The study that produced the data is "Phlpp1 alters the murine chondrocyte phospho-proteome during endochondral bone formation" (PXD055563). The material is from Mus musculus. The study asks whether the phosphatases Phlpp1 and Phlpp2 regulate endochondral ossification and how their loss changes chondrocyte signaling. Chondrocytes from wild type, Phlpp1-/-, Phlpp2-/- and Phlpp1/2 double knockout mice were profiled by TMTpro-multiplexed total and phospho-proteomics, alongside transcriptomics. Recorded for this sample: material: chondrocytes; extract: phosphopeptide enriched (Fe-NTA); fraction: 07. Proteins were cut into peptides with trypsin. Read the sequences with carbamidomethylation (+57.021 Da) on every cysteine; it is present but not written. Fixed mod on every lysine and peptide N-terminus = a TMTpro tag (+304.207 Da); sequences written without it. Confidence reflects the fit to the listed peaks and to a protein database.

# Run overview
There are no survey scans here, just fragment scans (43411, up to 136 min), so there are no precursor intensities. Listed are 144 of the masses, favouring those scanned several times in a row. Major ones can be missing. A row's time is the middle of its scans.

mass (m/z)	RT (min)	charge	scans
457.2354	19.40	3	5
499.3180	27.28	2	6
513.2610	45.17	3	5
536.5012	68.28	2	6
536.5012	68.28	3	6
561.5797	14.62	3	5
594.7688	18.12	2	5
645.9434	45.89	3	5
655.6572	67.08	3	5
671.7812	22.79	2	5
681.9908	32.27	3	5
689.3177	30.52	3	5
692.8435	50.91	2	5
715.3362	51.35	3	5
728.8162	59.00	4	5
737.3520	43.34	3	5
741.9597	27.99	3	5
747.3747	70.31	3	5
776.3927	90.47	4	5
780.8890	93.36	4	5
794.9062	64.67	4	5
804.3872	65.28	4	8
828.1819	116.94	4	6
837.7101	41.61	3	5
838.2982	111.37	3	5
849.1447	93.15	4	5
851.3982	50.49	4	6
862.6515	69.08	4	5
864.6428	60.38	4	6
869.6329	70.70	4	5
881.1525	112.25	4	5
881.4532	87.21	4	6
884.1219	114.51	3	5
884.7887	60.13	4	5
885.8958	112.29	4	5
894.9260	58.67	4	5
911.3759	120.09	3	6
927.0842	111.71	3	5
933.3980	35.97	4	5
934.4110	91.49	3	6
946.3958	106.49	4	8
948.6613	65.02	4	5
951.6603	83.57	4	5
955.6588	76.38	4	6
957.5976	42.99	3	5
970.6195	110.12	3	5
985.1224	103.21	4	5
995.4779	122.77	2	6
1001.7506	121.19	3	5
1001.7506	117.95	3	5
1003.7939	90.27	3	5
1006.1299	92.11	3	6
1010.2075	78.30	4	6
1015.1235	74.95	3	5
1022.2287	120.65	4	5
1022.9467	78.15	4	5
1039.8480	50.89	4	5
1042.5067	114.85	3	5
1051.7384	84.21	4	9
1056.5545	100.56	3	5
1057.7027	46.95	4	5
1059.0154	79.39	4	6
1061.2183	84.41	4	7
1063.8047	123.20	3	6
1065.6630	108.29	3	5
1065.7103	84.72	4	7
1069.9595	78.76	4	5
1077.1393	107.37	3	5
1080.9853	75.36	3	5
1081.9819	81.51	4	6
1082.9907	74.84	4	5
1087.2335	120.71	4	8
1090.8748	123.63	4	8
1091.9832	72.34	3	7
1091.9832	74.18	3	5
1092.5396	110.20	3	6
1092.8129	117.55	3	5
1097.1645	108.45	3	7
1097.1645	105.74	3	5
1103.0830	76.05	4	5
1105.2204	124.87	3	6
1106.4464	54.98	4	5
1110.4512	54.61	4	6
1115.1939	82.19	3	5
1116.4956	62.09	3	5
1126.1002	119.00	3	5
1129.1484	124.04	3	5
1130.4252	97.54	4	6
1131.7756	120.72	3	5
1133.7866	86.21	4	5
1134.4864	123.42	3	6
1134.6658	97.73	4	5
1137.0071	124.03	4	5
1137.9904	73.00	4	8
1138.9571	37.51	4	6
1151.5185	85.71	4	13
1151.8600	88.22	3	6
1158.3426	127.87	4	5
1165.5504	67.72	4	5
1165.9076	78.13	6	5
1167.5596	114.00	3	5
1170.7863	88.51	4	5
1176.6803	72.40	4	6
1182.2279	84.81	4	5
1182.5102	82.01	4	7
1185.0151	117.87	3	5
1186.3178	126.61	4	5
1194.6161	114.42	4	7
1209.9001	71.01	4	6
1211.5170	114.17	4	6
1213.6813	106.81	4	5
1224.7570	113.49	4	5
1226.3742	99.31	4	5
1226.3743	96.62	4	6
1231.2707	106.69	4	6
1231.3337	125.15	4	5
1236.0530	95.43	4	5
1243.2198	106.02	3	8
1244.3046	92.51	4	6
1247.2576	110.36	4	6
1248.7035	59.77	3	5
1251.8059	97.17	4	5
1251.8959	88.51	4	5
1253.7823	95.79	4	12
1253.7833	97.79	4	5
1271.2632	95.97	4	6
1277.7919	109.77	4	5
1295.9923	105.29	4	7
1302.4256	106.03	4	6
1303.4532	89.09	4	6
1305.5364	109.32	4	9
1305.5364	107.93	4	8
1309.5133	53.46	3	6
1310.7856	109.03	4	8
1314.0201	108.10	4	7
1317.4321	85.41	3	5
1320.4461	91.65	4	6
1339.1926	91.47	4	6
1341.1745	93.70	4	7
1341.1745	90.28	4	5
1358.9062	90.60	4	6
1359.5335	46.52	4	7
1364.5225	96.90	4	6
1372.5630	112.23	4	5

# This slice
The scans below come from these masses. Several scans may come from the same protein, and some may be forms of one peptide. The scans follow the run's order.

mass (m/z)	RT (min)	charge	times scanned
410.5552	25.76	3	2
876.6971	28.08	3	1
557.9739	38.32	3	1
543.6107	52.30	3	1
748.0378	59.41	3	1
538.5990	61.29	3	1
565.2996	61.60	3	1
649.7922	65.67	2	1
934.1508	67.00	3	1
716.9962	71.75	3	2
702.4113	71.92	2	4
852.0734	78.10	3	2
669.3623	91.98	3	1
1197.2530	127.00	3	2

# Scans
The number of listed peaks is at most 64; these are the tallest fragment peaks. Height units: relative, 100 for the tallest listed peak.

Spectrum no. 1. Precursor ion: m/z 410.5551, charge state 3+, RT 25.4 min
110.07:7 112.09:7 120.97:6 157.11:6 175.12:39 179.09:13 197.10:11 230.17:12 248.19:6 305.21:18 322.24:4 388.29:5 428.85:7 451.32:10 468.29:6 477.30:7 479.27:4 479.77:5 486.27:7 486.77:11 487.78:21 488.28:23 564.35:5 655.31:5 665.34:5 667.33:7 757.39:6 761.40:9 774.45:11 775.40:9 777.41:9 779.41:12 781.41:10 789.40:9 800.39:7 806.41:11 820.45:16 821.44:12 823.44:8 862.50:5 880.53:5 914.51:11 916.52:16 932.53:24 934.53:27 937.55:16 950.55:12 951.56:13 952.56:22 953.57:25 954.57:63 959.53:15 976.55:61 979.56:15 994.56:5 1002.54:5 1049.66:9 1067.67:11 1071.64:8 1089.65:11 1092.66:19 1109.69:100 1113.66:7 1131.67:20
Peak identities: none
Match: no confident match

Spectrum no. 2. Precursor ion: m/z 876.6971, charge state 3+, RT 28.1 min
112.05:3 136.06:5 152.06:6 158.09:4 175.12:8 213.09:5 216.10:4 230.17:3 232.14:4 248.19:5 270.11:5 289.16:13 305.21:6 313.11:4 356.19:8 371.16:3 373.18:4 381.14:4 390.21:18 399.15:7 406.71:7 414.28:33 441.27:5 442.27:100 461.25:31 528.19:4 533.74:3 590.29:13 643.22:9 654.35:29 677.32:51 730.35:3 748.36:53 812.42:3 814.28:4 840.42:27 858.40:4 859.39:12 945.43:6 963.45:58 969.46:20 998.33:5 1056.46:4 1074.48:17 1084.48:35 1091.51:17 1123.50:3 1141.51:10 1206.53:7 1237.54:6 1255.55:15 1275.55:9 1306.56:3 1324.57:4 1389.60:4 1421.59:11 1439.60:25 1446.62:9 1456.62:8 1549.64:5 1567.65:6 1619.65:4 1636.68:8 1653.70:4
Peak identities: y1 at 175.12; y2 at 232.14; y3 at 289.16; y4 at 390.21; y5 at 461.25; y6 at 590.29; y7 at 677.32; y8 at 748.36; y10 at 963.45; y11 at 1091.51; y12 at 1206.53; b1 at 442.27; b3 at 654.35; b4^2 at 356.19; b5 at 840.42; b6 at 969.46; b7 at 1084.48; b8 at 1141.51; b9 at 1255.55; y1-NH3 at 158.09; y4-NH3 at 373.18; y8-H2O at 730.35; y9-H2O at 858.40; y9-NH3 at 859.39; y10-H2O at 945.43; y11-NH3 at 1074.48; y13-H3PO4 at 1275.55; y14-H3PO4 at 1389.60; y15-H3PO4 at 1446.62; b7-H2O^2 at 533.74; b8-H2O at 1123.50; b9-H2O at 1237.54; b10-H3PO4 at 1324.57; b11-H3PO4 at 1439.60; b12-H3PO4 at 1567.65; a1 at 414.28; a5 at 812.42; int PD at 213.09; int QS at 216.10; int PDG at 270.11; int PDGE at 399.15; int PDGEE at 528.19; int PDGEED at 643.22; whole tag at 305.21
Match: HPDGEEDGNS[Phospho]DQSQASEATGGR
Confidence in the match: near certain
Protein: Melanoma-associated antigen D1 (Maged2, Q9ER67)

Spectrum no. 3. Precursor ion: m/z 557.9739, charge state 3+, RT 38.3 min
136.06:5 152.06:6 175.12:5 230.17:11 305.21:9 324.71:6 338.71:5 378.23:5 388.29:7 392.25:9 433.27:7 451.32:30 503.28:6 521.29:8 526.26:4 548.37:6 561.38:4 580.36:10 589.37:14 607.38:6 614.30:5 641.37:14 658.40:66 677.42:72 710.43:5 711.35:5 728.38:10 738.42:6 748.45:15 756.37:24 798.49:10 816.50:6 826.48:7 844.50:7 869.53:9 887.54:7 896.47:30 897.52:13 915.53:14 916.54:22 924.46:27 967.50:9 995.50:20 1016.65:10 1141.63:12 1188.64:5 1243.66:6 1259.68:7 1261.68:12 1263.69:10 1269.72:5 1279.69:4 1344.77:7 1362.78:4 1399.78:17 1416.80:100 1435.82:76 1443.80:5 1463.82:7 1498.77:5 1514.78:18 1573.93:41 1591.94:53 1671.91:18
Peak identities: y1 at 451.32; y2 at 580.36; y3 at 677.42; y4 at 748.45; y6 at 916.54; b1 at 433.27; b2 at 589.37; b3 at 756.37; b5 at 924.46; b6 at 995.50; b3-H3PO4 at 658.40; b4-H3PO4^2 at 378.23; b5-H3PO4 at 826.48; b6-H3PO4 at 897.52; a2 at 561.38; a3 at 728.38; a5 at 896.47; a6 at 967.50; precursor at 1671.91; whole tag at 305.21
Match: QRS[Phospho]PAAPEK
Confidence in the match: near certain
Protein: Cytosolic endo-beta-N-acetylglucosaminidase (Engase, Q8BX80)

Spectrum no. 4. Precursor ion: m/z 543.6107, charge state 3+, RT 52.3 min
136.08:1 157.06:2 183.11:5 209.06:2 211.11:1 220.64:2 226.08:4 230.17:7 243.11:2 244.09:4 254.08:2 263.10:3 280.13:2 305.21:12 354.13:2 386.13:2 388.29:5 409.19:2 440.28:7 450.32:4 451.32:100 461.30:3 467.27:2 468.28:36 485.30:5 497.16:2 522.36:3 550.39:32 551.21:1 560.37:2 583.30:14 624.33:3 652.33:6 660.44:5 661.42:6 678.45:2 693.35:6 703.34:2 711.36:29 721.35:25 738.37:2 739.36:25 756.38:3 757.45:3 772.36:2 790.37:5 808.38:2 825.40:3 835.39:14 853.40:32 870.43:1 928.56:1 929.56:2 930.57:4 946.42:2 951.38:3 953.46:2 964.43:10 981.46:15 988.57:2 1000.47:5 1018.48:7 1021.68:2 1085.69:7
Peak identities: y1 at 451.32; y2 at 550.39; y3 at 678.45; b1 at 468.28; b2 at 583.30; b5 at 951.38; y3-H2O at 660.44; y3-NH3 at 661.42; b3-H3PO4 at 652.33; b4-H3PO4 at 739.36; b5-H3PO4 at 853.40; b6-H3PO4 at 981.46; a1 at 440.28; int NQ at 243.11; imm. Y at 136.08; whole tag at 305.21
Match: YDS[Phospho]SNQVK
Confidence in the match: likely
Other possibilities: YDSS[Phospho]NQVK (long shot)
Same sequence; the site is what is uncertain.
Protein: Methyl-CpG-binding domain protein 3 (Mbd3, Q9Z2D8)

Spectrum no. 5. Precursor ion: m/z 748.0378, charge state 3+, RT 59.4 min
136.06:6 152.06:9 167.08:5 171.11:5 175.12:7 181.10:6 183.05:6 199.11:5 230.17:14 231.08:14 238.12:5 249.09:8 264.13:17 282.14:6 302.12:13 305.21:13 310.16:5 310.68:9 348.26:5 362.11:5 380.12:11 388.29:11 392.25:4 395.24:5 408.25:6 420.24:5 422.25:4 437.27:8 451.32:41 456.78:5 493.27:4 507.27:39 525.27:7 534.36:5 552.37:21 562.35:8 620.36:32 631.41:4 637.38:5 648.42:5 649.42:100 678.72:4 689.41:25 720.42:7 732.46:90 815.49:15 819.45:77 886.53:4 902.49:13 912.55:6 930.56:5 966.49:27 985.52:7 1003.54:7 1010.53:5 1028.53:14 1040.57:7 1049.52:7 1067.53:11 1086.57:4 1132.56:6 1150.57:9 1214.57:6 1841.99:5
Peak identities: y1 at 451.32; y2 at 552.37; y3 at 649.42; y6 at 1028.53; b1 at 392.25; b2 at 507.27; b3 at 620.36; b5 at 819.45; b6 at 966.49; b7 at 1067.53; b8 at 1214.57; y2-H2O at 534.36; y3-H2O at 631.41; y4-H3PO4 at 732.46; y6-H3PO4 at 930.56; y6-H2O at 1010.53; b6-CH4SO at 902.49; b7-CH4SO at 1003.54; b7-H2O at 1049.52; b8-CH4SO at 1150.57; int PT-CO at 171.11; int PT-H2O at 181.10; int PT at 199.11; int M[Oxidation]T-H2O at 231.08; int M[Oxidation]T at 249.09; int PTT[Phospho]-H2O at 362.11; int PTT[Phospho] at 380.12; whole tag at 305.21
Match: SDLQAM[Oxidation]TM[Oxidation]PTT[Phospho]PTK
Confidence in the match: near certain
Protein: Melanoma-associated antigen D1 (Maged2, Q9ER67)

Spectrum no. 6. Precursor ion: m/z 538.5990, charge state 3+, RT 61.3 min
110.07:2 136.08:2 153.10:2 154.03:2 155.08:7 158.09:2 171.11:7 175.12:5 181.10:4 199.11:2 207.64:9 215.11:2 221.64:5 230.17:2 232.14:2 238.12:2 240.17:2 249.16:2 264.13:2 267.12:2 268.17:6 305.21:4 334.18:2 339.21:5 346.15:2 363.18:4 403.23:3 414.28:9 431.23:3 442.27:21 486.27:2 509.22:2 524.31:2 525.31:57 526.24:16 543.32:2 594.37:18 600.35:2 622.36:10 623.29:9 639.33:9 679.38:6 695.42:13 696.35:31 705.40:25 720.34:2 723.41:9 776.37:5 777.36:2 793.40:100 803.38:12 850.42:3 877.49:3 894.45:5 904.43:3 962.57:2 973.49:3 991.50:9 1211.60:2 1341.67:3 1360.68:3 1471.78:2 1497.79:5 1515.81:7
Peak identities: none
Match: unidentified

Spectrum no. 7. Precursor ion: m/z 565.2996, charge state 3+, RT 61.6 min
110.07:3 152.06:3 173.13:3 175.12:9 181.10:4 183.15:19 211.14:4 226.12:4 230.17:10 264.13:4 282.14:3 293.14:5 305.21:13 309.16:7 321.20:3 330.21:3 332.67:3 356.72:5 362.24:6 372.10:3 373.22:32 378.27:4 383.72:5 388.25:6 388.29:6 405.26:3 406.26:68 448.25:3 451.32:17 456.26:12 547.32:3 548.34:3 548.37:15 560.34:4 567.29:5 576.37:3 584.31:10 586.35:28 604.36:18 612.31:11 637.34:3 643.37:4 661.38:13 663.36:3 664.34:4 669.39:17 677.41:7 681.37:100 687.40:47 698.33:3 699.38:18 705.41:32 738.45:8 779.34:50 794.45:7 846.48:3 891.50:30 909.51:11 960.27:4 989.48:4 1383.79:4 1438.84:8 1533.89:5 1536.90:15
Peak identities: y1 at 175.12; y3 at 373.22; y6 at 779.34; y8 at 989.48; b1 at 406.26; b3 at 604.36; b4 at 705.41; y4-H3PO4 at 456.26; y5-H3PO4 at 584.31; y6-H3PO4 at 681.37; y7-H3PO4 at 794.45; y8-H3PO4 at 891.50; b3-H2O at 586.35; b4-H2O at 687.40; a1 at 378.27; a3 at 576.37; a4 at 677.41; int PL-CO at 183.15; int PL at 211.14; int PQ at 226.12; whole tag at 305.21
Match: TPTTPLPQT[Phospho]PTR
Confidence in the match: near certain
Protein: Fibroblast growth factor receptor substrate 2 (Frs2, Q8C180)

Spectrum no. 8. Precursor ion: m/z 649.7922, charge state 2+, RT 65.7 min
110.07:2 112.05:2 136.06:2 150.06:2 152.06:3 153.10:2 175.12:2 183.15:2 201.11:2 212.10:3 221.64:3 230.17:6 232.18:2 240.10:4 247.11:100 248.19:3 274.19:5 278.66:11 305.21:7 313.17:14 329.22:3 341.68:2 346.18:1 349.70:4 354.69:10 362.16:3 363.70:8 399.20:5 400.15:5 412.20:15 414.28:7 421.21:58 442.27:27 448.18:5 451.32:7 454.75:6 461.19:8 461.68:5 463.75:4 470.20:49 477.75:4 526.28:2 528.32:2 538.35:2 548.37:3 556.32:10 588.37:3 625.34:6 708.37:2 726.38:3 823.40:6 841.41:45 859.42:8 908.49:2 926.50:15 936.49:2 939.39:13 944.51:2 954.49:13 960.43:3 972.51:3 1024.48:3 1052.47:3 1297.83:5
Peak identities: y1 at 150.06; y2 at 247.11; b1 at 442.27; b2 at 556.32; b5 at 939.39; b5^2 at 470.20; b6 at 1052.47; b3-H3PO4 at 625.34; b4-H3PO4 at 726.38; b4-H3PO4^2 at 363.70; b5-H3PO4 at 841.41; b5-H3PO4^2 at 421.21; b5-H2O^2 at 461.19; b5-NH3^2 at 461.68; b6-H3PO4 at 954.49; b6-H3PO4^2 at 477.75; b7-H3PO4^2 at 526.28; a1 at 414.28; a2 at 528.32; a6 at 1024.48; imm. H at 110.07; whole tag at 305.21
Match: HNS[Phospho]TDLPM
Confidence in the match: near certain
Protein: Fibroblast growth factor receptor substrate 2 (Frs2, Q8C180)

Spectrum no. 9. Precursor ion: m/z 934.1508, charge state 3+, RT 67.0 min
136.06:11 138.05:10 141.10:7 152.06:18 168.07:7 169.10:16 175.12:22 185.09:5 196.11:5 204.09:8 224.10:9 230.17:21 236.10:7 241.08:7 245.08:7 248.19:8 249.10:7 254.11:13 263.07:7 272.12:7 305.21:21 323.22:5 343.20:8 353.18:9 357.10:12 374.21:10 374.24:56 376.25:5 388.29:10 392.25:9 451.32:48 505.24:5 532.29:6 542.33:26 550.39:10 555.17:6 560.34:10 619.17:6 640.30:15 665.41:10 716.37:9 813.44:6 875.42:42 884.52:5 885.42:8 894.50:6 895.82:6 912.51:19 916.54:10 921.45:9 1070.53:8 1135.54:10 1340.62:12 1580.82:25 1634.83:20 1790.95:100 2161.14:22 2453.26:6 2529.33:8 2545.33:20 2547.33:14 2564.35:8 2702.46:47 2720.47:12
Peak identities: y1 at 175.12; y4 at 505.24; y8 at 875.42; y12 at 1580.82; y14 at 1790.95; y18 at 2161.14; b3 at 640.30; b3-H3PO4 at 542.33; b6-H3PO4 at 813.44; b7-H3PO4 at 912.51; int PSS-H2O at 254.11; int PSS at 272.12; int PAPS at 353.18; int PLGSEK at 916.54; whole tag at 305.21
Match: S[Phospho]PAPSSVPLGSEKPSSVSQDR
Confidence in the match: very likely
Protein: Ankyrin repeat domain-containing protein 17 (Ankrd17, Q99NH0)

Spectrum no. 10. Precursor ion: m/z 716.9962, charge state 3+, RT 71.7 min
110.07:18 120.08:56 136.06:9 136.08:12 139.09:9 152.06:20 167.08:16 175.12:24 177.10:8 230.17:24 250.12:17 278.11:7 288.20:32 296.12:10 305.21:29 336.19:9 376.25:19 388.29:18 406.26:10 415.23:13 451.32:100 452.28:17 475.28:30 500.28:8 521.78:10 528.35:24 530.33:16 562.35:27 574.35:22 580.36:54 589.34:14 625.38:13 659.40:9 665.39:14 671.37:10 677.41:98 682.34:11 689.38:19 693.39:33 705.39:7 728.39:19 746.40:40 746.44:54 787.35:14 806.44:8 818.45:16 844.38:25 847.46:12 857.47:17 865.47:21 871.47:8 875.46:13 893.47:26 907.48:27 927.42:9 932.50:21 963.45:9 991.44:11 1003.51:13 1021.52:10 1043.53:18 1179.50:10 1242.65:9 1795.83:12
Peak identities: y1 at 451.32; y2 at 580.36; y3 at 677.41; b1 at 406.26; b4 at 787.35; b5 at 844.38; b6 at 991.44; y2-H2O at 562.35; y3-H2O at 659.40; y4-H3PO4 at 746.44; y6-H3PO4 at 932.50; b2-H3PO4 at 475.28; b3-H3PO4 at 574.35; b4-H3PO4 at 689.38; b5-H3PO4 at 746.40; b6-H3PO4 at 893.47; b7-H3PO4 at 1021.52; a6 at 963.45; imm. F at 120.08; whole tag at 305.21
Match: TS[Phospho]VDGFQGES[Phospho]PEK
Confidence in the match: near certain
Protein: Chromodomain Y-like protein (Cdyl, Q9WTK2)

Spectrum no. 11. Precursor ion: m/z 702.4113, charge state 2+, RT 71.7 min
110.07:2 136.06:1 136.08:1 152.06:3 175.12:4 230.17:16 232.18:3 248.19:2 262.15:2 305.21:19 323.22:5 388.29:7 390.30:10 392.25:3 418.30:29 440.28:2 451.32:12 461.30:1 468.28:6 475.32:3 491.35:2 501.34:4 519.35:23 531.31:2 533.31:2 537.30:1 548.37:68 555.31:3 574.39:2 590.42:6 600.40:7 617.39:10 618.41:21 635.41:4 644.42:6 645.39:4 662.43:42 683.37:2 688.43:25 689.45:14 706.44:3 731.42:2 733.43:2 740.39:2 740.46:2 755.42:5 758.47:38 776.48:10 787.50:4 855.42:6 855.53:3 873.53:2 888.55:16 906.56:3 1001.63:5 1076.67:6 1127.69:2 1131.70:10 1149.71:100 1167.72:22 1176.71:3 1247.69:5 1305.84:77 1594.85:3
Peak identities: y1 at 451.32; y2 at 548.37; b1 at 418.30; b2 at 519.35; b3 at 618.41; b4 at 689.45; y3-H3PO4 at 617.39; y4-H3PO4 at 688.43; y5-H3PO4 at 787.50; y6-H3PO4 at 888.55; b2-H2O at 501.34; b3-H2O at 600.40; b5-H3PO4 at 758.47; b6-H3PO4 at 855.53; a1 at 390.30; a2 at 491.35; a3 at 590.42; whole tag at 305.21
Match: LTVAS[Phospho]PK
Confidence in the match: near certain
Protein: Ankyrin repeat domain-containing protein 17 (Ankrd17, Q99NH0) (or a close relative)

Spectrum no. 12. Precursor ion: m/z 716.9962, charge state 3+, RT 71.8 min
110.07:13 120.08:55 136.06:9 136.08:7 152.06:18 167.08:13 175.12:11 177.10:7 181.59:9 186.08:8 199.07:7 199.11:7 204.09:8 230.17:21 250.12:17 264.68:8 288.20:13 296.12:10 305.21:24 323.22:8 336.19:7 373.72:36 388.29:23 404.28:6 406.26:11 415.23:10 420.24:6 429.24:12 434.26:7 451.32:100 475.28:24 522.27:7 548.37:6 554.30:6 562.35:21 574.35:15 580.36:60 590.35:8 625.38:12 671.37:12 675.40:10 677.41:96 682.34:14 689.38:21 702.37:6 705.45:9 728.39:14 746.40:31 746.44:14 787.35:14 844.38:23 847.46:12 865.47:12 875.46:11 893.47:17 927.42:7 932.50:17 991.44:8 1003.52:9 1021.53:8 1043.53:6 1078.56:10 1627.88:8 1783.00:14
The same precursor as scan 10 and at about the same time. Shared peaks include that scan's b1, b4, b5, b6, y1, y2 and y3.
Peak identities: y1 at 451.32; y2 at 580.36; y3 at 677.41; b1 at 406.26; b4 at 787.35; b5 at 844.38; b6 at 991.44; y2-H2O at 562.35; y4-H3PO4 at 746.44; y4-H3PO4^2 at 373.72; y6-H3PO4 at 932.50; b2-H3PO4 at 475.28; b3-H3PO4 at 574.35; b4-H3PO4 at 689.38; b5-H3PO4 at 746.40; b6-H3PO4 at 893.47; b7-H3PO4 at 1021.53; b8-H3PO4 at 1078.56; imm. F at 120.08; whole tag at 305.21
Match: TS[Phospho]VDGFQGES[Phospho]PEK
Confidence in the match: near certain
Protein: Chromodomain Y-like protein (Cdyl, Q9WTK2)

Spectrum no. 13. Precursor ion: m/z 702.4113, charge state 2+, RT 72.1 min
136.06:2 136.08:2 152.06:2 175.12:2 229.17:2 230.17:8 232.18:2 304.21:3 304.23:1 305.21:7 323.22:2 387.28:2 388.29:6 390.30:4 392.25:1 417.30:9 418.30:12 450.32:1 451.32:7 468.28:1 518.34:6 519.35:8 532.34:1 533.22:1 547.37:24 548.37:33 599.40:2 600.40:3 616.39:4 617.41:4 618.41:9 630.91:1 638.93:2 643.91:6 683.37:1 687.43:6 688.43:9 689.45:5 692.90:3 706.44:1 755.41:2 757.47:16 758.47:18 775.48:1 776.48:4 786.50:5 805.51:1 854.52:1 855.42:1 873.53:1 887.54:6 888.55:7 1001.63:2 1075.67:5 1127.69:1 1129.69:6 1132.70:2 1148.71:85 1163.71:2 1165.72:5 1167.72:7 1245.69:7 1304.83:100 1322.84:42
The same precursor as scan 11 and at about the same time. The peaks in common include that scan's b1, b2, b3, b4, y1 and y2.
Peak identities: y1 at 451.32; y2 at 548.37; b1 at 418.30; b2 at 519.35; b3 at 618.41; b4 at 689.45; y4-H3PO4 at 688.43; y6-H3PO4 at 888.55; b3-H2O at 600.40; b5-H3PO4 at 758.47; a1 at 390.30; whole tag at 305.21
Match: LTVAS[Phospho]PK
Confidence in the match: near certain
Protein: Ankyrin repeat domain-containing protein 17 (Ankrd17, Q99NH0) (or a close relative)

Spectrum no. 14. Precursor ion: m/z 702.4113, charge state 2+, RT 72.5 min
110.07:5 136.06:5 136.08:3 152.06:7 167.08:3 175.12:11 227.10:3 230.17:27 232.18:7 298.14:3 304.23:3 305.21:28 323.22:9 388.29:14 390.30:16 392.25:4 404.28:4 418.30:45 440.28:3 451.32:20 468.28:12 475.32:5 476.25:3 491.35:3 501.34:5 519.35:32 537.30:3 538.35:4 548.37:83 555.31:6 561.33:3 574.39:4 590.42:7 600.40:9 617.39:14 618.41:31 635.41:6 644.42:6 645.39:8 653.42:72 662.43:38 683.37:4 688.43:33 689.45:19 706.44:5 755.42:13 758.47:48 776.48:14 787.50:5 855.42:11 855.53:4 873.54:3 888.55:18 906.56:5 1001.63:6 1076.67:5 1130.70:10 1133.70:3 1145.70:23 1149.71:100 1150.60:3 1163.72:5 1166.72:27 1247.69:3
Same precursor as scan 11. The peaks in common include that scan's b1, b2, b3, b4, y1 and y2.
Peak identities: y1 at 451.32; y2 at 548.37; b1 at 418.30; b2 at 519.35; b3 at 618.41; b4 at 689.45; y3-H3PO4 at 617.39; y4-H3PO4 at 688.43; y5-H3PO4 at 787.50; y6-H3PO4 at 888.55; b2-H2O at 501.34; b3-H2O at 600.40; b5-H3PO4 at 758.47; b6-H3PO4 at 855.53; a1 at 390.30; a2 at 491.35; a3 at 590.42; precursor-H3PO4^2 at 653.42; whole tag at 305.21
Match: LTVAS[Phospho]PK
Confidence in the match: near certain
Protein: Ankyrin repeat domain-containing protein 17 (Ankrd17, Q99NH0) (or a close relative)

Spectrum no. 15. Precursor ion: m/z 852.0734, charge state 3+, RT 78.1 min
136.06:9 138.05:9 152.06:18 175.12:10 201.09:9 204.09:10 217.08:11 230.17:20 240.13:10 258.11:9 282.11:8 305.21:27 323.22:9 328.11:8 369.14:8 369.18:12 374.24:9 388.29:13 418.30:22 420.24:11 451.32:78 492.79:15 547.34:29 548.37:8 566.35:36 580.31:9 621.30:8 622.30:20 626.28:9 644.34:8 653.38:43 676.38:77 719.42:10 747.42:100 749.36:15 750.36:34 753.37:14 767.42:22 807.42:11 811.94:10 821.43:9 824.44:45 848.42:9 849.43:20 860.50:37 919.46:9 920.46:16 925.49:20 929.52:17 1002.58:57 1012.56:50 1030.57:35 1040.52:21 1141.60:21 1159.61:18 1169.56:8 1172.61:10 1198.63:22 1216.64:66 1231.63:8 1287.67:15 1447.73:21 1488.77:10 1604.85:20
Peak identities: y1 at 451.32; y2 at 566.35; y3 at 653.38; y4 at 767.42; y5 at 824.44; y6 at 925.49; y7 at 1040.52; y8 at 1169.56; b1 at 418.30; b2 at 547.34; b3 at 676.38; b4 at 747.42; b5 at 860.50; y5-NH3 at 807.42; b6-H3PO4 at 929.52; b7-H3PO4 at 1030.57; b8-H3PO4 at 1159.61; b9-H3PO4 at 1216.64; b10-H3PO4 at 1287.67; a4 at 719.42; int EA at 201.09; int DT at 217.08; int EGA at 258.11; whole tag at 305.21
Match: LEEALS[Phospho]TEGAEDTGNSDK
Confidence in the match: likely
Other possibilities: LEEALST[Phospho]EGAEDTGNSDK (long shot)
Same sequence; the site is what is uncertain.
Protein: Protein phosphatase 1G (Ppm1g, Q61074)

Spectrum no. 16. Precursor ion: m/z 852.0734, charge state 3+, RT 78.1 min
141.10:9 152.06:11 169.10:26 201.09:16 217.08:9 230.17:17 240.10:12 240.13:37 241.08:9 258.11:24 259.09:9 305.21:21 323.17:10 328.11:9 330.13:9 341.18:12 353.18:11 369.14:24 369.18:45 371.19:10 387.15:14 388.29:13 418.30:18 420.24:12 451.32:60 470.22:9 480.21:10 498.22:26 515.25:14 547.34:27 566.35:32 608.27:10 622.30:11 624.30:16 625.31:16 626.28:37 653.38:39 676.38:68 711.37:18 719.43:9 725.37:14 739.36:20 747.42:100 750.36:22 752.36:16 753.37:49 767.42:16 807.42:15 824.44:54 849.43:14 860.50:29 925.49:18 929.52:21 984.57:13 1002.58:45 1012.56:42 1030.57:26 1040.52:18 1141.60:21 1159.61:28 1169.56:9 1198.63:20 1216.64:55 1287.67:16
Peak identities: y1 at 451.32; y2 at 566.35; y3 at 653.38; y4 at 767.42; y5 at 824.44; y6 at 925.49; y7 at 1040.52; y8 at 1169.56; b1 at 418.30; b2 at 547.34; b3 at 676.38; b4 at 747.42; b5 at 860.50; y5-NH3 at 807.42; b6-H3PO4 at 929.52; b7-H3PO4 at 1030.57; b8-H3PO4 at 1159.61; b9-H3PO4 at 1216.64; b10-H3PO4 at 1287.67; a4 at 719.43; int EA at 201.09; int DT at 217.08; int EGA-H2O at 240.10; int EE-H2O at 241.08; int EGA at 258.11; int EE at 259.09; int EEA at 330.13; int EGAE at 387.15; whole tag at 305.21
Match: LEEALS[Phospho]TEGAEDTGNSDK
Confidence in the match: very likely
Other possibilities: LEEALST[Phospho]EGAEDTGNSDK (long shot)
Same sequence; the site is what is uncertain.
Protein: Protein phosphatase 1G (Ppm1g, Q61074)

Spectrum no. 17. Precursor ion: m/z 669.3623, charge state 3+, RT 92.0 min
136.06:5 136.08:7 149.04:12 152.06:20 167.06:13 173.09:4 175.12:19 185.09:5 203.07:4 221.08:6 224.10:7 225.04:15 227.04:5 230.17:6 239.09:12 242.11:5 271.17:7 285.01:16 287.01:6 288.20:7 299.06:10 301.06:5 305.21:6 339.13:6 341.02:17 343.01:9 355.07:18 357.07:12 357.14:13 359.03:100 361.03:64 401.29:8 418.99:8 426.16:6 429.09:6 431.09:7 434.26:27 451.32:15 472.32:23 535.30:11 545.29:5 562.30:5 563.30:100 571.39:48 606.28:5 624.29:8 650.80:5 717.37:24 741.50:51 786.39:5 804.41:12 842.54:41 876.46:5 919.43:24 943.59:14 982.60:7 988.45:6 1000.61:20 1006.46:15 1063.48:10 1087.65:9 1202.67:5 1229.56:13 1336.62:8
Peak identities: y1 at 175.12; y2 at 288.20; y3 at 401.29; y4 at 472.32; y5 at 571.39; y7 at 741.50; y8 at 842.54; y9 at 943.59; y10 at 1000.61; y11 at 1087.65; y12 at 1202.67; b1 at 434.26; b2 at 563.30; b4 at 717.37; b5 at 804.41; b6 at 919.43; b7 at 1006.46; b8 at 1063.48; b11 at 1336.62; y2-NH3 at 271.17; y10-H2O at 982.60; b2-H2O at 545.29; b5-H2O at 786.39; b7-H2O at 988.45; a2 at 535.30; int TA at 173.09; int SD at 203.07; int PGS-H2O at 224.10; int PGS at 242.11; int PGSD at 357.14; whole tag at 305.21
Match: EEPGSDSGTTAVVALIR
Confidence in the match: near certain
Protein: Protein phosphatase 1G (Ppm1g, Q61074)

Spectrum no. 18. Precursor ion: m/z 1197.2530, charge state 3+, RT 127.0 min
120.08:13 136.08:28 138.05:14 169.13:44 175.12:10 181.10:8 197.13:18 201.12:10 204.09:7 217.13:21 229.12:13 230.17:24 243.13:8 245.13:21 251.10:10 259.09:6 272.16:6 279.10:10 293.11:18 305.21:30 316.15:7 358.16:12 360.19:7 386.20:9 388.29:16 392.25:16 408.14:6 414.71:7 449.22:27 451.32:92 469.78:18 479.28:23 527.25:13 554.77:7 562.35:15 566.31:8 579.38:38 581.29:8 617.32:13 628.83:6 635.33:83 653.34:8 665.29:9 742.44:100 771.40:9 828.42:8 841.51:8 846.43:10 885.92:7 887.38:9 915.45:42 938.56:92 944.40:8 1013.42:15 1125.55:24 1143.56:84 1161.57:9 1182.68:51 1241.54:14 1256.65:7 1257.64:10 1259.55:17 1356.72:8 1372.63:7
Peak identities: y1 at 451.32; y2 at 579.38; y3 at 742.44; y4 at 841.51; y5 at 938.56; y5^2 at 469.78; y7 at 1182.68; b1 at 392.25; b2 at 479.28; b3 at 566.31; b6 at 887.38; b7 at 944.40; b10 at 1259.55; b11 at 1372.63; y2-NH3 at 562.35; y12-H2O^2 at 915.45; b4-H3PO4 at 635.33; b7-H3PO4 at 846.43; b8-H2O at 1013.42; b10-H3PO4 at 1161.57; b10-H2O at 1241.54; int PV-CO at 169.13; int PV at 197.13; int SL at 201.12; int PF-CO at 217.13; int LD at 229.12; int LE at 243.13; int PF at 245.13; int DY-CO at 251.10; int EE at 259.09; int SAL at 272.16; int DY at 279.10; int YE at 293.11; int SLD at 316.15; int LED at 358.16; int PVY at 360.19; int EDY at 408.14; int PGGSLD at 527.25; imm. F at 120.08; imm. Y at 136.08; whole tag at 305.21
Match: SSSS[Phospho]PGGSLDLVSALEDYEEPFPVYQK
Confidence in the match: near certain
Protein: IQCJ-SCHIP1 readthrough transcript protein (Iqcj-Schip1, A0A088MLT8) (or a close relative)

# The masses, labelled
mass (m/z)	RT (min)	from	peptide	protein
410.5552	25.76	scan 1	unknown	-
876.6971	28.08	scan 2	HPDGEEDGNS[Phospho]DQSQASEATGGR	Maged2
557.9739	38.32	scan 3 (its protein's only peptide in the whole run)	QRS[Phospho]PAAPEK	Engase (rests on one peptide)
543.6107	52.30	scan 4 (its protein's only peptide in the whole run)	YDS[Phospho]SNQVK (site uncertain)	Mbd3 (rests on one peptide)
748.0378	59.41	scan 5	SDLQAM[Oxidation]TM[Oxidation]PTT[Phospho]PTK	Maged2
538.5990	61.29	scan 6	unknown	-
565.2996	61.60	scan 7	TPTTPLPQT[Phospho]PTR	Frs2
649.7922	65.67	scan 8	HNS[Phospho]TDLPM	Frs2
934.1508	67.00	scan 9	S[Phospho]PAPSSVPLGSEKPSSVSQDR	Ankrd17
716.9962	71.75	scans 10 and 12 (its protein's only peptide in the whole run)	TS[Phospho]VDGFQGES[Phospho]PEK	Cdyl (rests on one peptide)
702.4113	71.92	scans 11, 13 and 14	LTVAS[Phospho]PK	Ankrd17 (or a close relative)
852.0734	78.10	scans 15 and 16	LEEALS[Phospho]TEGAEDTGNSDK (site uncertain)	Ppm1g
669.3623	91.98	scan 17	EEPGSDSGTTAVVALIR	Ppm1g
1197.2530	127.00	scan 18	SSSS[Phospho]PGGSLDLVSALEDYEEPFPVYQK	Iqcj-Schip1 (or a close relative)

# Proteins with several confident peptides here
- Scans 2 and 5: 2 peptides of Melanoma-associated antigen D1 (Maged2, Q9ER67). These scans cover residues 111-124 and 182-203 of its 616 residues.
- Scans 7 and 8: 2 peptides of Fibroblast growth factor receptor substrate 2 (Frs2, Q8C180). These scans cover residues 455-466 and 501-508 of its 508 residues.
- Scans 9, 11, 13 and 14: 2 peptides of Ankyrin repeat domain-containing protein 17 (Ankrd17, Q99NH0). These scans cover residues 1701-1707 and 2401-2421 of its 2603 residues. 1 of the peptides could also come from a close relative.
- Scans 15, 16 and 17: 2 peptides of Protein phosphatase 1G (Ppm1g, Q61074). These scans cover residues 318-334 and 519-536 of its 542 residues.